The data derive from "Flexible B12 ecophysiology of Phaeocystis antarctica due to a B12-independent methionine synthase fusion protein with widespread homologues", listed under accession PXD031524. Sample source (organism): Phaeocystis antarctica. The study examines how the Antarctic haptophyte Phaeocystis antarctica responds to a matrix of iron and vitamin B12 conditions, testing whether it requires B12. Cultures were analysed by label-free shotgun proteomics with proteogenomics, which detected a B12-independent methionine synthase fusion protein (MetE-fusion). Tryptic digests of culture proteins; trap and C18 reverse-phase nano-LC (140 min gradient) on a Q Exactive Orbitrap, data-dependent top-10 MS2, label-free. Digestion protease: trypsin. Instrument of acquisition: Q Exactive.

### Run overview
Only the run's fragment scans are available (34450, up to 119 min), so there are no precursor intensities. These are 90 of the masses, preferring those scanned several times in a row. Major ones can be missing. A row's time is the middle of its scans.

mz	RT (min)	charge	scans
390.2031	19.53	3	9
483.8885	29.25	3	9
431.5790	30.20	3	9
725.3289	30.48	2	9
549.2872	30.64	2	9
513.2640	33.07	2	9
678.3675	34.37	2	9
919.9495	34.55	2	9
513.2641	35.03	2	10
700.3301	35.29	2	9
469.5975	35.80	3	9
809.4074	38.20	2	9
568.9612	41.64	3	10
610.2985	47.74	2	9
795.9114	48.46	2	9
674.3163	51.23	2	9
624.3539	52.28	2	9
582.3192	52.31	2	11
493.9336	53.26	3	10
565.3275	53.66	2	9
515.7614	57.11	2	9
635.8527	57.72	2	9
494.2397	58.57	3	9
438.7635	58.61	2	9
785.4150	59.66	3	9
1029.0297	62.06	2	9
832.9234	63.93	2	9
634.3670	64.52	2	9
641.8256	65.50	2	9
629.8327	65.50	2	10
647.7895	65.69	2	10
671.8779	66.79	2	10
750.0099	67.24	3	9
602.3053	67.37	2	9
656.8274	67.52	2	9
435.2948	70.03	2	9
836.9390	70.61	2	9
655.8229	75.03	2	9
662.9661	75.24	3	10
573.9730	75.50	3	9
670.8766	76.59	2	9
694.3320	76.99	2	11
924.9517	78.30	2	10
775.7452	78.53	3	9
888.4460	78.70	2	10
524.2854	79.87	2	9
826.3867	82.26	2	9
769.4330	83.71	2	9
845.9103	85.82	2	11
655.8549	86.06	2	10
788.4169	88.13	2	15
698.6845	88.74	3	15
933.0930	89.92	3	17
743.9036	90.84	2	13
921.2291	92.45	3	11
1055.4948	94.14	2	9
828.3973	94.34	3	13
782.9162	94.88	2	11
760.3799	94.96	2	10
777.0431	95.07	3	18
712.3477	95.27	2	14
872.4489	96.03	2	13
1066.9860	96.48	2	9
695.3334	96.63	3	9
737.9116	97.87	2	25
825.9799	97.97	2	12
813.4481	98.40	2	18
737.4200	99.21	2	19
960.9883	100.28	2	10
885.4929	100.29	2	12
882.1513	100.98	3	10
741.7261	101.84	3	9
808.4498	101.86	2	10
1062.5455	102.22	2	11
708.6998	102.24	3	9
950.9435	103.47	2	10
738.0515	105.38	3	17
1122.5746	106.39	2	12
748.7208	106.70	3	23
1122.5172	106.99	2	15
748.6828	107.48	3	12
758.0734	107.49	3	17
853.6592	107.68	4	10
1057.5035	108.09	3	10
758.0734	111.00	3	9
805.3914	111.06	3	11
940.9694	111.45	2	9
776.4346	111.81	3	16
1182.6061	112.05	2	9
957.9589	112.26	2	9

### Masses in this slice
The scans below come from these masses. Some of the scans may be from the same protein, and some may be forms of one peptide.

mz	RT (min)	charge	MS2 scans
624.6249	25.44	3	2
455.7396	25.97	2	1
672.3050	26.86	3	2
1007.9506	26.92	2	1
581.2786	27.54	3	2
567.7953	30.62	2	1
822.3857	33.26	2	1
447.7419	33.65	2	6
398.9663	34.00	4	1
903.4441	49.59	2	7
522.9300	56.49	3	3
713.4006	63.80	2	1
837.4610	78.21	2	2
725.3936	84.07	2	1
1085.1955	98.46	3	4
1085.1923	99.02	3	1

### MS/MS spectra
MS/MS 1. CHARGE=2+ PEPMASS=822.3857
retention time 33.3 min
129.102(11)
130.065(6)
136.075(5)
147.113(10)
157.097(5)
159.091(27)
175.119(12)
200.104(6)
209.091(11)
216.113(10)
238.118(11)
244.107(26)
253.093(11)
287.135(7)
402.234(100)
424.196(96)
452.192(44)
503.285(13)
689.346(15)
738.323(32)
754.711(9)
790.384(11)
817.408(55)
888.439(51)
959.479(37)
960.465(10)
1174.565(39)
Suggested sequence: EPGWSQAAGAGETPGTK
How sure: 0.99
Explained peaks:
y1-H2O: 129.102
y1: 147.113
W immonium: 159.091
int. QA: 200.104
b2-H2O: 209.091
int. GW-CO: 216.113
int. GW: 244.107
int. SQA: 287.135
y4: 402.234
b4-H2O: 452.192
y5: 503.285
y7: 689.346
b7-H2O: 738.323
y9: 817.408
y10: 888.439
y11: 959.479
y13: 1174.565

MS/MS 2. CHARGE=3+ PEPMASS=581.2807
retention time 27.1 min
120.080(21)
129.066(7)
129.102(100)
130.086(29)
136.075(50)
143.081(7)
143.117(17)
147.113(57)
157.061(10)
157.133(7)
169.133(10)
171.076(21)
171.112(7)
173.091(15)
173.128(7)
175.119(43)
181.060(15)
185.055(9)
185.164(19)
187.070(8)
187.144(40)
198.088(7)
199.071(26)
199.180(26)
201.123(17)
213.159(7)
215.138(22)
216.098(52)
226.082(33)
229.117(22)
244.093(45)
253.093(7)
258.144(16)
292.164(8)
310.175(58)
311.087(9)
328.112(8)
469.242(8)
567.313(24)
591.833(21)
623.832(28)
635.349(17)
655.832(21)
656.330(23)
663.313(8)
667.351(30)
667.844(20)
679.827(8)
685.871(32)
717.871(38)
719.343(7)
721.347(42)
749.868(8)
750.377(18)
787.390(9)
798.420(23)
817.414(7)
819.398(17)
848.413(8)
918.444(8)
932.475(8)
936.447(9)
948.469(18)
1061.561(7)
Suggested sequence: NETSPM[+15.9949]RM[+15.9949]PVSGIYK
How sure: 0.90
Explained peaks:
y1-H2O: 129.102
y1-NH3: 130.086
Y immonium: 136.075
y1: 147.113
a2: 216.098
b2-H2O: 226.082
b2: 244.093
int. SGI: 258.144
y2-H2O: 292.164
y2: 310.175
b3-NH3: 328.112
y5: 567.313
y11-CH4SO²⁺: 623.832
y11²⁺: 655.832
y11²⁺ 13C: 656.330
y13-CH4SO²⁺: 717.871
y13²⁺: 749.868

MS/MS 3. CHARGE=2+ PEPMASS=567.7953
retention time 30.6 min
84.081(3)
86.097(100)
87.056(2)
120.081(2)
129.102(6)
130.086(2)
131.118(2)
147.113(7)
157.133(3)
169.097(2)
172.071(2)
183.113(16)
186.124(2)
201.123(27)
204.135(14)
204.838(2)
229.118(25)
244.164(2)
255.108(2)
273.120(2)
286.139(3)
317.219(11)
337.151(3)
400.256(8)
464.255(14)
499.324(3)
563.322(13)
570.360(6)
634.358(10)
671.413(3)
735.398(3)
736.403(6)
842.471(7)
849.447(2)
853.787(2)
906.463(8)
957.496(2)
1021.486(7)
Suggested sequence: LDGNTAVM[+15.9949]LGK
How sure: 0.99
Explained peaks:
K-NH3 immonium: 84.081
L/I immonium: 86.097
N immonium: 87.056
y1-H2O: 129.102
y1-NH3: 130.086
y1: 147.113
int. GN: 172.071
y2-H2O: 186.124
a2: 201.123
y2: 204.135
b2: 229.118
int. GNT-H2O: 255.108
int. GNT: 273.120
b3: 286.139
y3: 317.219
y4-CH4SO: 400.256
y4: 464.255
y5-CH4SO: 499.324
y5: 563.322
y6-CH4SO: 570.360
y6: 634.358
y7: 735.398
y9-CH4SO: 842.471
y8: 849.447
y9: 906.463
y10-CH4SO: 957.496
y10: 1021.486

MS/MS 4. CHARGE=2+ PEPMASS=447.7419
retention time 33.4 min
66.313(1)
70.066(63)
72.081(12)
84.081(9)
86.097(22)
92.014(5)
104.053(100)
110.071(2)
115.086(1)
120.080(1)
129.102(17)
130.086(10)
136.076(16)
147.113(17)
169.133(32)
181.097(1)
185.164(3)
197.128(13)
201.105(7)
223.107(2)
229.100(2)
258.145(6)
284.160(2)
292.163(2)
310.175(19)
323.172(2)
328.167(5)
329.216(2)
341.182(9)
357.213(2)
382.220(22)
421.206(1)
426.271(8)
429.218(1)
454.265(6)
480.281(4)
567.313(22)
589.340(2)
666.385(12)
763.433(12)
Relative to scan 2, the neutral mass is about 847.35 Da lighter. Recurring here: that scan's y1, y2 and y5.
Suggested sequence: MPVSGIYK
How sure: 0.99
Explained peaks:
P immonium: 70.066
V immonium: 72.081
K-NH3 immonium: 84.081
L/I immonium: 86.097
M immonium: 104.053
y1-H2O: 129.102
y1-NH3: 130.086
Y immonium: 136.076
y1: 147.113
int. PV-CO: 169.133
int. PV: 197.128
a2: 201.105
b2: 229.100
int. SGI: 258.145
y5²⁺: 284.160
y2-H2O: 292.163
y2: 310.175
b3: 328.167
int. PVSG: 341.182
int. VSGI: 357.213
y7²⁺: 382.220
int. SGIY: 421.206
int. PVSGI: 454.265
y4: 480.281
y5: 567.313
y6: 666.385
y7: 763.433

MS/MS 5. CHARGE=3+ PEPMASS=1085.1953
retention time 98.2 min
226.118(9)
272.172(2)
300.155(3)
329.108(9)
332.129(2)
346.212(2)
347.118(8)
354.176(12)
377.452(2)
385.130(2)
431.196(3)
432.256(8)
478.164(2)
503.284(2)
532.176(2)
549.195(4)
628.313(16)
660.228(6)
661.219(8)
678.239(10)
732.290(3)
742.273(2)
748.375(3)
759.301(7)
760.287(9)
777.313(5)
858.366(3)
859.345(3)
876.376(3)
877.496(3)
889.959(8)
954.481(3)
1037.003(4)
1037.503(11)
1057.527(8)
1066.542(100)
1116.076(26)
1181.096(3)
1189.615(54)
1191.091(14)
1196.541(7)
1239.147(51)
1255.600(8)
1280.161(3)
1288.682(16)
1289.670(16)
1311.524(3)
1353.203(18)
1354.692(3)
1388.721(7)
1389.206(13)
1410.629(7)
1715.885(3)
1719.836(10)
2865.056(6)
Suggested sequence: SNEM[+15.9949]AEVVFVPQQPLVVDSFK[+58.0055]NC[+57.0215]EGLSR
How sure: 0.35
Explained peaks:
y4: 432.256
b4: 478.164
b5-NH3: 532.176
b5: 549.195
b6-H2O: 660.228
b6-NH3: 661.219
b6: 678.239
b7-H2O: 759.301
b7-NH3: 760.287
b7: 777.313
b8-H2O: 858.366
b8-NH3: 859.345
b8: 876.376
y15²⁺: 889.959
y18-H2O²⁺: 1057.527
y18²⁺: 1066.542
y19²⁺: 1116.076
y20-NH3²⁺: 1181.096
y20²⁺: 1189.615
y21²⁺: 1239.147
y10: 1255.600
y22-NH3²⁺: 1280.161
y22²⁺: 1288.682
y23²⁺: 1353.203
y24²⁺: 1388.721

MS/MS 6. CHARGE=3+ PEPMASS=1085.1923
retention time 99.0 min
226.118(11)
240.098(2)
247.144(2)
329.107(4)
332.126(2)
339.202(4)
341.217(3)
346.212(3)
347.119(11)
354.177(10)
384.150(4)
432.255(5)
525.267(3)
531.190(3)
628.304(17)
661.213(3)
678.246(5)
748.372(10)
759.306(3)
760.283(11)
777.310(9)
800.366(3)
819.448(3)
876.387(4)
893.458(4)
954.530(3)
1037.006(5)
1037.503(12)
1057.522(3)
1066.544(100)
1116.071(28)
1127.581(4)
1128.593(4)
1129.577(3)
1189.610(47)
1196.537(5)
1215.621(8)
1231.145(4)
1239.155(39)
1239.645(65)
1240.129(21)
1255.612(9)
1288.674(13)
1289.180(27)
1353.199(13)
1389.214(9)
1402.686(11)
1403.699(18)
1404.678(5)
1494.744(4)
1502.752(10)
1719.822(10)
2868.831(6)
Suggested sequence: SNEM[+15.9949]AEVVFVPQQPLVVDSFK[+58.0055]NC[+57.0215]EGLSR
How sure: 0.35
Explained peaks:
b5-H2O: 531.190
b6-NH3: 661.213
b6: 678.246
b7-H2O: 759.306
b7-NH3: 760.283
b7: 777.310
b8: 876.387
y18-H2O²⁺: 1057.522
y18²⁺: 1066.544
y19²⁺: 1116.071
y20²⁺: 1189.610
y22²⁺: 1288.674
y22²⁺ 13C: 1289.180
y23²⁺: 1353.199

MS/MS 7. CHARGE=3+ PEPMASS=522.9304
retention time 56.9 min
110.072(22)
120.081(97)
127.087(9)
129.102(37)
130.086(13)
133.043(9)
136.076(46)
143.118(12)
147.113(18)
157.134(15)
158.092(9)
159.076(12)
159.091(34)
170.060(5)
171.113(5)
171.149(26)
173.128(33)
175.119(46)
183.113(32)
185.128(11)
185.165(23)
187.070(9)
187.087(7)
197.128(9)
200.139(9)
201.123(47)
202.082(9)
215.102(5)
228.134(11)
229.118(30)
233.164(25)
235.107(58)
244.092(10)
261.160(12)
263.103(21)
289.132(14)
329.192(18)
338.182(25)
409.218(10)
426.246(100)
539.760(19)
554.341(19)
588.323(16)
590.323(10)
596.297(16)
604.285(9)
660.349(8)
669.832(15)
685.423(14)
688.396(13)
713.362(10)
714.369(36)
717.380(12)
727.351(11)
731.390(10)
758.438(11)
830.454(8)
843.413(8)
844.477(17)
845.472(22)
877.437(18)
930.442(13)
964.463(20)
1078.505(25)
Suggested sequence: LDFLNSYC[+57.0215]KPPGR
How sure: 0.99
Explained peaks:
F immonium: 120.081
C(cam) immonium: 133.043
Y immonium: 136.076
y1-NH3: 158.092
y1: 175.119
int. LN-CO: 200.139
a2: 201.123
int. NS: 202.082
int. LN: 228.134
b2: 229.118
int. FL-CO: 233.164
int. DF-CO: 235.107
int. FL: 261.160
int. DF: 263.103
int. C[+57.0215]K: 289.132
y3: 329.192
y4-NH3: 409.218
y4: 426.246
y9²⁺: 539.760
y5: 554.341
y10²⁺: 596.297
y11²⁺: 669.832
y6: 714.369
y12²⁺: 727.351
y7: 877.437
y8: 964.463
y9: 1078.505

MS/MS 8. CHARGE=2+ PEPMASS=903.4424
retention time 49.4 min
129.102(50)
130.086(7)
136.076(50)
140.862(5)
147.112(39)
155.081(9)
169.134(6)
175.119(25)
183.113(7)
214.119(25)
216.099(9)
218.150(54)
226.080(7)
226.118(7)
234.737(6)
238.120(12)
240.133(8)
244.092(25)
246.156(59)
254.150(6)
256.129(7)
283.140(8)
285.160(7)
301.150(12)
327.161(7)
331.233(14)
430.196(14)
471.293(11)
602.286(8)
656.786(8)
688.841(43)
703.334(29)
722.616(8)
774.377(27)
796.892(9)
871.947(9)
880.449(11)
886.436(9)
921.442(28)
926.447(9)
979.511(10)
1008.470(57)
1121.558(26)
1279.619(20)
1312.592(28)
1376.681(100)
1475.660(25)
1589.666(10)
Suggested sequence: VSNEPGTLSFATSGPDAR
How sure: 0.90
Explained peaks:
int. PG: 155.081
y1: 175.119
int. NE-CO: 216.099
int. NE-H2O: 226.080
int. PGT-H2O: 238.120
int. NE: 244.092
y2: 246.156
int. PGT: 256.129
b3-H2O: 283.140
b3: 301.150
b4: 430.196
y6: 602.286
y14²⁺: 688.841
y7: 703.334
y8: 774.377
y9: 921.442
y10: 1008.470
y11: 1121.558
y13: 1279.619
y14: 1376.681

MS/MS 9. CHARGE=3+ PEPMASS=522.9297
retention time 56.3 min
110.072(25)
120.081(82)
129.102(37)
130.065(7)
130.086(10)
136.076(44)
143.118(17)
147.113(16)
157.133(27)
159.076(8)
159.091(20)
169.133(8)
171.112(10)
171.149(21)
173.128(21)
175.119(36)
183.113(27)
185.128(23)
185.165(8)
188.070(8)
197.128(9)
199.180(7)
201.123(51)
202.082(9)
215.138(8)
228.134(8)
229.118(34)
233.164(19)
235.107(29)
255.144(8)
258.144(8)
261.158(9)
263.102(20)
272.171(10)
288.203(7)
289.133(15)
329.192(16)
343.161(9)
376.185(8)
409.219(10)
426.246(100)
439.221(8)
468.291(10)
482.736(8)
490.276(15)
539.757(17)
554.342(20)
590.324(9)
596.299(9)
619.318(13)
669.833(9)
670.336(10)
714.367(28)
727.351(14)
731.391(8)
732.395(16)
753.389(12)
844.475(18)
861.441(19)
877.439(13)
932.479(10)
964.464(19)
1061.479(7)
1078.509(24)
Same precursor as scan 7. The peaks in common include scan 7's y6, y7, y8, y9, y9²⁺, y10²⁺, y11²⁺ and y12²⁺.
Suggested sequence: LDFLNSYC[+57.0215]KPPGR
How sure: 0.98
Explained peaks:
F immonium: 120.081
Y immonium: 136.076
y1: 175.119
a2: 201.123
int. NS: 202.082
int. LN: 228.134
b2: 229.118
int. FL-CO: 233.164
int. DF-CO: 235.107
int. FL: 261.158
int. DF: 263.102
int. C[+57.0215]K: 289.133
y3: 329.192
b3: 376.185
y4-NH3: 409.219
y4: 426.246
y7²⁺: 439.221
y8²⁺: 482.736
y9²⁺: 539.757
y5: 554.342
y10²⁺: 596.299
y11²⁺: 669.833
y11²⁺ 13C: 670.336
y6: 714.367
y12²⁺: 727.351
y7: 877.439
y8: 964.464
y9-NH3: 1061.479
y9: 1078.509

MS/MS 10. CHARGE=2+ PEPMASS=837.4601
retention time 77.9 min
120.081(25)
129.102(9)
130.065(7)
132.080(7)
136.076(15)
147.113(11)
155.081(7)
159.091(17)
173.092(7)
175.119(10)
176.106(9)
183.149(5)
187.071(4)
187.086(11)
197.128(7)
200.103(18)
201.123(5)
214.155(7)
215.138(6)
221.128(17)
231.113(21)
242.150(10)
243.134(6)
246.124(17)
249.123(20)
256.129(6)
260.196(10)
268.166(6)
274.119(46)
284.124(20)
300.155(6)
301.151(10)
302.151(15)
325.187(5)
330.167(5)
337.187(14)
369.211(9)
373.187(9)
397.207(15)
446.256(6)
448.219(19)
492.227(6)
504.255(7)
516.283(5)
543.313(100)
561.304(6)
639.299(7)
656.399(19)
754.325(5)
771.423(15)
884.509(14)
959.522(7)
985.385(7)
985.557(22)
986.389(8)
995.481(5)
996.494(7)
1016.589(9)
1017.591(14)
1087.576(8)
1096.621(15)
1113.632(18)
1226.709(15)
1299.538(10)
Suggested sequence: FTAQIQTLDIPGEIK
How sure: 0.99
Explained peaks:
F immonium: 120.081
y1-H2O: 129.102
y1: 147.113
int. PG: 155.081
int. TA: 173.092
int. GE: 187.071
int. TL-H2O: 197.128
int. AQ: 200.103
int. QI-CO: 214.155
int. TL: 215.138
a2: 221.128
b2-H2O: 231.113
int. QI: 242.150
int. EI: 243.134
b2: 249.123
y2: 260.196
int. IPG: 268.166
int. PGE: 284.124
int. GEI: 300.155
int. TAQ: 301.151
b3-H2O: 302.151
int. TLD: 330.167
int. IPGE: 397.207
y4: 446.256
b4: 448.219
y5: 543.313
b5: 561.304
y6: 656.399
y7: 771.423
y8: 884.509
y9: 985.557
y11: 1226.709

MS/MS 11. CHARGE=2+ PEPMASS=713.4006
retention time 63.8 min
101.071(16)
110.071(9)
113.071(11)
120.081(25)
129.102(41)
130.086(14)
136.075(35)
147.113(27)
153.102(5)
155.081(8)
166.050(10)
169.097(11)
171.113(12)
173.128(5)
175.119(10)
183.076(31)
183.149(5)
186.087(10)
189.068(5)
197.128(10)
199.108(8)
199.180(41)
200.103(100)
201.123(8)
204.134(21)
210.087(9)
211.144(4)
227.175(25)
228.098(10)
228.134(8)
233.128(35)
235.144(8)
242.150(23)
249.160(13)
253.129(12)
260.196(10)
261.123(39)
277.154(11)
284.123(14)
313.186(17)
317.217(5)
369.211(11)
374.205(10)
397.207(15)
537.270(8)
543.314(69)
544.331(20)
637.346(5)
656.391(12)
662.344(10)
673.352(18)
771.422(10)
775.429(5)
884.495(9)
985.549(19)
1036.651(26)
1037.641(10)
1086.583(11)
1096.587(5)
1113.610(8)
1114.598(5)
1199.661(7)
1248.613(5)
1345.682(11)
Compared with scan 10, the neutral mass is about 248.12 Da lighter. Recurring here: that scan's y1, y2, y5, y6, y7 and y9. Moved by the same mass: scan 10's b4 to 200.103 (b2 here), b5 to 313.186 (b3 here).
Suggested sequence: AQIQTLDIPGEIK
How sure: 0.99
Explained peaks:
Q immonium: 101.071
y1-H2O: 129.102
y1-NH3: 130.086
y1: 147.113
b2-NH3: 183.076
b2: 200.103
y2: 260.196
int. PGE: 284.123
b3: 313.186
int. IPGE: 397.207
y5: 543.314
y6: 656.391
y7: 771.422
y9: 985.549
y10-NH3: 1096.587
y10: 1113.610

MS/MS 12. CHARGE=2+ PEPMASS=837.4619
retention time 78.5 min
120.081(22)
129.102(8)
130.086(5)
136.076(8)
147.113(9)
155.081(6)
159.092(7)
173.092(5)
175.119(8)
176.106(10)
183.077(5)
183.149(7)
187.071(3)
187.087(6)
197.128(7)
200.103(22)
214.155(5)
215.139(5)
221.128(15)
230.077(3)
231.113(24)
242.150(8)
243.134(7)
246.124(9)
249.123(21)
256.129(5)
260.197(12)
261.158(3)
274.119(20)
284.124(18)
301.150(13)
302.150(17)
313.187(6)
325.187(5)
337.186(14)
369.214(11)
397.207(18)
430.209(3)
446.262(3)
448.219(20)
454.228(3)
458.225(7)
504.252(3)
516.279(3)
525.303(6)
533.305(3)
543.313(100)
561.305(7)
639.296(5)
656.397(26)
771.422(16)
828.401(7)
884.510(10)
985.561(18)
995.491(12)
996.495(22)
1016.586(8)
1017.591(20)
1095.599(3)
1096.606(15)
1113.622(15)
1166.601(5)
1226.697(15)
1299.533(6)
Same precursor as scan 10. Recurring here: that scan's y2, y4, y5, y6, y7, y8, y9 and y11.
Suggested sequence: FTAQIQTLDIPGEIK
How sure: 0.99
Explained peaks:
F immonium: 120.081
y1-H2O: 129.102
y1-NH3: 130.086
y1: 147.113
int. PG: 155.081
int. TA: 173.092
int. GE: 187.071
int. TL-H2O: 197.128
int. AQ: 200.103
int. QI-CO: 214.155
int. TL: 215.139
a2: 221.128
b2-H2O: 231.113
int. QI: 242.150
int. EI: 243.134
b2: 249.123
y2: 260.197
int. PGE: 284.124
int. TAQ: 301.150
b3-H2O: 302.150
int. AQI: 313.187
int. IPGE: 397.207
b4-H2O: 430.209
y4: 446.262
b4: 448.219
int. QTLD: 458.225
y5-H2O: 525.303
a5: 533.305
y5: 543.313
b5: 561.305
y6: 656.397
y7: 771.422
y8: 884.510
y9: 985.561
y10-H2O: 1095.599
y10: 1113.622
y11: 1226.697

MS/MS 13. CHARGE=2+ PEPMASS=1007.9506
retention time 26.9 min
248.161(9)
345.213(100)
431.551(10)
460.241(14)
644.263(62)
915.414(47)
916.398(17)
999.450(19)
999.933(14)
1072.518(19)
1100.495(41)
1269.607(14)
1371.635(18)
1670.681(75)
Suggested sequence: DRDAADAAAAATPAGDDDPTK
How sure: 0.90
Explained peaks:
y2: 248.161
y3: 345.213
y4: 460.241
b6: 644.263
y9: 915.414
b11: 999.450
b12: 1100.495
y15: 1371.635
b18: 1670.681

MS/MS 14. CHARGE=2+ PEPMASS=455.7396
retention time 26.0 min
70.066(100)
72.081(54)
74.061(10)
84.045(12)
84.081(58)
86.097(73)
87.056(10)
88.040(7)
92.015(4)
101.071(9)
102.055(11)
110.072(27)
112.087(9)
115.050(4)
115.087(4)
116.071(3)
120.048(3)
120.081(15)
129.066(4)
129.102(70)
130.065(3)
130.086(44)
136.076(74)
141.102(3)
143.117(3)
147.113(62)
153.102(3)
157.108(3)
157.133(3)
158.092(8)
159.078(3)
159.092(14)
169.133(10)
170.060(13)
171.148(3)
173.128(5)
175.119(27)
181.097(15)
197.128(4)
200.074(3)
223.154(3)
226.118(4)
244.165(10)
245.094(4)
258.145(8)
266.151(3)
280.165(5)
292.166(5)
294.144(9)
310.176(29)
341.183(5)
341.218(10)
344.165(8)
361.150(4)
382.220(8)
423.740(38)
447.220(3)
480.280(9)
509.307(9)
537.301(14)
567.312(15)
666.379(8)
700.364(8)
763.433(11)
Compared with scan 4, this peptide measures about 16.00 Da heavier. Recurring here: scan 4's y1, y2, y4, y5, y6, y7 and y7²⁺. Shifted by that mass: scan 4's b2 to 245.094, b3 to 344.165.
Suggested sequence: M[+15.9949]PVSGIYK
How sure: 0.99
Explained peaks:
P immonium: 70.066
V immonium: 72.081
K-NH3 immonium: 84.081
L/I immonium: 86.097
a1: 120.048
y1-H2O: 129.102
y1-NH3: 130.086
Y immonium: 136.076
y1: 147.113
int. PV-CO: 169.133
b2-CH4SO: 181.097
int. PV: 197.128
b2: 245.094
int. SGI: 258.145
b3-CH4SO: 280.165
y2-H2O: 292.166
y2: 310.176
int. PVSG: 341.183
b3: 344.165
y7²⁺: 382.220
parent-CH4SO²⁺: 423.740
parent-NH3²⁺: 447.220
y4: 480.280
b6-CH4SO: 537.301
y5: 567.312
y6: 666.379
b7-CH4SO: 700.364
y7: 763.433

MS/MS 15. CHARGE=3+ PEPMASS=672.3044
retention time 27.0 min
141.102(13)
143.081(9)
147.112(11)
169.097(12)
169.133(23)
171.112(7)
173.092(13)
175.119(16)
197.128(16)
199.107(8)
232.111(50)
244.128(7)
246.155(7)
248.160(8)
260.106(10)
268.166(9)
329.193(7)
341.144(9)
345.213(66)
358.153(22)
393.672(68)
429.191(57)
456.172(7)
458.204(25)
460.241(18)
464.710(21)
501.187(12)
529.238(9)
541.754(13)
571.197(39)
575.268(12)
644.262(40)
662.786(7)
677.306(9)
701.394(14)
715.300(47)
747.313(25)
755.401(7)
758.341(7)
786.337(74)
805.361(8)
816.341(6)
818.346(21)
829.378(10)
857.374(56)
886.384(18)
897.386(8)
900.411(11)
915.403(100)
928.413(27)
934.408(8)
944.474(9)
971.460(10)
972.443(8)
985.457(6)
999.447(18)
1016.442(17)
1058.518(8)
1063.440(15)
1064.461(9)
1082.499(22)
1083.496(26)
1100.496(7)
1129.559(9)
The same neutral mass as scan 13, at another charge and at about the same time. Recurring here: that scan's b6, b11, b12, y2, y3, y4 and y9.
Suggested sequence: DRDAADAAAAATPAGDDDPTK
How sure: 0.99
Explained peaks:
int. PA-CO: 141.102
int. AA: 143.081
y1: 147.112
int. PA: 169.097
int. TP-CO: 171.112
int. AT: 173.092
int. TP: 199.107
int. AAT: 244.128
y2: 248.160
int. PAGD: 341.144
y3: 345.213
b7²⁺: 358.153
b8²⁺: 393.672
b9²⁺: 429.191
int. PAGDD: 456.172
b4: 458.204
y4: 460.241
b10²⁺: 464.710
b5: 529.238
int. PAGDDD: 571.197
y5: 575.268
b6: 644.262
b7: 715.300
y7: 747.313
a8: 758.341
b8: 786.337
y8: 818.346
a9: 829.378
b9: 857.374
y9-H2O: 897.386
a10: 900.411
y9: 915.403
b10: 928.413
b11: 999.447
y10: 1016.442
b12: 1100.496

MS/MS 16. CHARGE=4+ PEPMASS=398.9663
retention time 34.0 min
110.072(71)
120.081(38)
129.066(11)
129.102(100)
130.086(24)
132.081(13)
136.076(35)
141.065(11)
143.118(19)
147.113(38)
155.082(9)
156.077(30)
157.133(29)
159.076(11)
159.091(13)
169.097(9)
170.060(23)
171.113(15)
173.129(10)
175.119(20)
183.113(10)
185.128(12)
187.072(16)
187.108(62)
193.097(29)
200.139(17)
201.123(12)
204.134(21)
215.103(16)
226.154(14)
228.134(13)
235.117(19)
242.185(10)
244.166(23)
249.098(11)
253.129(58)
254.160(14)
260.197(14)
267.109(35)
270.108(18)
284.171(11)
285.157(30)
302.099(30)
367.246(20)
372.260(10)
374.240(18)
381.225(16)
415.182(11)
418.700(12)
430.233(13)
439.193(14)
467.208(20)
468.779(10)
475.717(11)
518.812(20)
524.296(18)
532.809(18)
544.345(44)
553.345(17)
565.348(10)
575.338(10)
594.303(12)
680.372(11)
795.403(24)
Suggested sequence: HETAKPGDNVGLNIK
How sure: 0.99
Explained peaks:
H immonium: 110.072
y1-H2O: 129.102
y1-NH3: 130.086
y1: 147.113
y2-H2O: 242.185
y4²⁺: 244.166
b2-H2O: 249.098
y2: 260.197
b2: 267.109
int. PGD: 270.108
int. GLN: 285.157
y3: 374.240
b8²⁺: 418.700
int. ETAK: 430.233
b4: 439.193
b9-NH3²⁺: 467.208
b9²⁺: 475.717
y5: 544.345

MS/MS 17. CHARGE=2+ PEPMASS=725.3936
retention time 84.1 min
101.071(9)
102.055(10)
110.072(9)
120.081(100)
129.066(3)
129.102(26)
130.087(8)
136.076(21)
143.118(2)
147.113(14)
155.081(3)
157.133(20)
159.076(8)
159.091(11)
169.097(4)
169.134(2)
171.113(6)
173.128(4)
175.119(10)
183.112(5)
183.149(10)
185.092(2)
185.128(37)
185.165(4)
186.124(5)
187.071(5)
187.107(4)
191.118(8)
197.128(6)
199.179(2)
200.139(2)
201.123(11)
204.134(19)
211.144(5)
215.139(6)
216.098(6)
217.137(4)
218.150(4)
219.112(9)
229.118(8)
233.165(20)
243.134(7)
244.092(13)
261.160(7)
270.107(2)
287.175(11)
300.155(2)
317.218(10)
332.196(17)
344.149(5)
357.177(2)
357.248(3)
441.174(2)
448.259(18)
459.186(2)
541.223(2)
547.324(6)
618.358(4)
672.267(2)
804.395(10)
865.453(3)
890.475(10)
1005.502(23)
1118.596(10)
Compared with scan 3, the neutral mass is about 315.20 Da heavier. Shared peaks include scan 3's y1, y2 and y3.
Suggested sequence: IAFLDGNTAVMLGK
How sure: 0.99
Explained peaks:
F immonium: 120.081
y1-H2O: 129.102
y1-NH3: 130.087
int. AV-CO: 143.118
y1: 147.113
a2: 157.133
int. AV: 171.113
b2: 185.128
y2-H2O: 186.124
y2-NH3: 187.107
int. AF-CO: 191.118
int. LD-CO: 201.123
y2: 204.134
int. NT: 216.098
int. AF: 219.112
int. LD: 229.118
int. FL-CO: 233.165
int. FL: 261.160
y3: 317.218
b3: 332.196
y4: 448.259
y5: 547.324
y6: 618.358
y9: 890.475
y10: 1005.502
y11: 1118.596

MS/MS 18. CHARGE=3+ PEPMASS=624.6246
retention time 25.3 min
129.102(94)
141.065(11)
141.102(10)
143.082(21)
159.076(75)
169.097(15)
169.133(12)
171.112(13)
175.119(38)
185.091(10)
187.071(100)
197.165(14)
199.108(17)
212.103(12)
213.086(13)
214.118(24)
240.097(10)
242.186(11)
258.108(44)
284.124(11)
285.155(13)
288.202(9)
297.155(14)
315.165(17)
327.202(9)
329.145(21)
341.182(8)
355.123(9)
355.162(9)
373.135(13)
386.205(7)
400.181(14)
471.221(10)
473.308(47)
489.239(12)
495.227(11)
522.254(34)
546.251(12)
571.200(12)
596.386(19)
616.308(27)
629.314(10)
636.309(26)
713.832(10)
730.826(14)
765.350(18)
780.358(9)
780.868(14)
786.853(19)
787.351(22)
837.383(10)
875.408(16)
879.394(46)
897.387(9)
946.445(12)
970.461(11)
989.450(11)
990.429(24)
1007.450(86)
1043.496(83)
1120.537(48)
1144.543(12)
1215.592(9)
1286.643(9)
Suggested sequence: DAADAAAAATPAGDDDPTKK
How sure: 0.99
Explained peaks:
y1-H2O: 129.102
a2: 159.076
b2: 187.071
int. AAA: 214.118
b3-H2O: 240.097
b3: 258.108
int. AAAA: 285.155
int. AAAT: 315.165
int. PTK: 327.202
int. AADA: 329.145
int. AATP: 341.182
b4-H2O: 355.123
b4: 373.135
y4: 473.308
y10²⁺: 522.254
int. PAGDDD: 571.200
y8: 875.408
y9: 946.445
y10: 1043.496
y11: 1144.543
y12: 1215.592

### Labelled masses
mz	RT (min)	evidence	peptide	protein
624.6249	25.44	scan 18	DAADAAAAATPAGDDDPTKK	Uncharacterized protein (A0A7S0EKA1)
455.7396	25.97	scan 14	M[+15.9949]PVSGIYK	Tr-type G domain-containing protein (A0A7S0ELL7)
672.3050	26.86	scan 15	DRDAADAAAAATPAGDDDPTK	Uncharacterized protein (A0A7S0EKA1)
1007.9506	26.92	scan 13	DRDAADAAAAATPAGDDDPTK	Uncharacterized protein (A0A7S0EKA1)
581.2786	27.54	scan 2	NETSPM[+15.9949]RM[+15.9949]PVSGIYK	Tr-type G domain-containing protein (A0A7S0ELL7)
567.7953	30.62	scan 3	LDGNTAVM[+15.9949]LGK	Tr-type G domain-containing protein (A0A7S0ELL7)
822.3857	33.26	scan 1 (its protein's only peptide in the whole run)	EPGWSQAAGAGETPGTK	RRM domain-containing protein (A0A7S0EBC7) (rests on one peptide)
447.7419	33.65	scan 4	MPVSGIYK	Tr-type G domain-containing protein (A0A7S0ELL7)
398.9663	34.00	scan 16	HETAKPGDNVGLNIK	Tr-type G domain-containing protein (A0A7S0ELL7)
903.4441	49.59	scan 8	VSNEPGTLSFATSGPDAR	Peptidyl-prolyl cis-trans isomerase (A0A7S0EV15)
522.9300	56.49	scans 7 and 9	LDFLNSYC[+57.0215]KPPGR	Tr-type G domain-containing protein (A0A7S0ELL7)
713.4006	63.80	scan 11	AQIQTLDIPGEIK	Tr-type G domain-containing protein (A0A7S0ELL7)
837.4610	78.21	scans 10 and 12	FTAQIQTLDIPGEIK	Tr-type G domain-containing protein (A0A7S0ELL7)
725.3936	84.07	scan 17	IAFLDGNTAVMLGK	Tr-type G domain-containing protein (A0A7S0ELL7)
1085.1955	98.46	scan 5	SNEM[+15.9949]AEVVFVPQQPLVVDSFK[+58.0055]NC[+57.0215]EGLSR (only a guess)	Tr-type G domain-containing protein (A0A7S0ELL7), if the peptide is right
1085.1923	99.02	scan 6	SNEM[+15.9949]AEVVFVPQQPLVVDSFK[+58.0055]NC[+57.0215]EGLSR (only a guess)	Tr-type G domain-containing protein (A0A7S0ELL7), if the peptide is right

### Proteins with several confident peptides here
- Scans 2, 3, 4, 7, 9, 10, 11, 12, 14, 16 and 17: 8 peptides of Tr-type G domain-containing protein (PANT1444_LOCUS10410, A0A7S0ELL7). These scans cover residues 244-271, 320-334, 362-376 and 446-459 of its 479 residues. Scans 5 and 6 may belong here too.
- Scans 13, 15 and 18: 2 peptides of Uncharacterized protein (PANT1444_LOCUS9811, A0A7S0EKA1). These scans cover residues 60-81 of its 126 residues.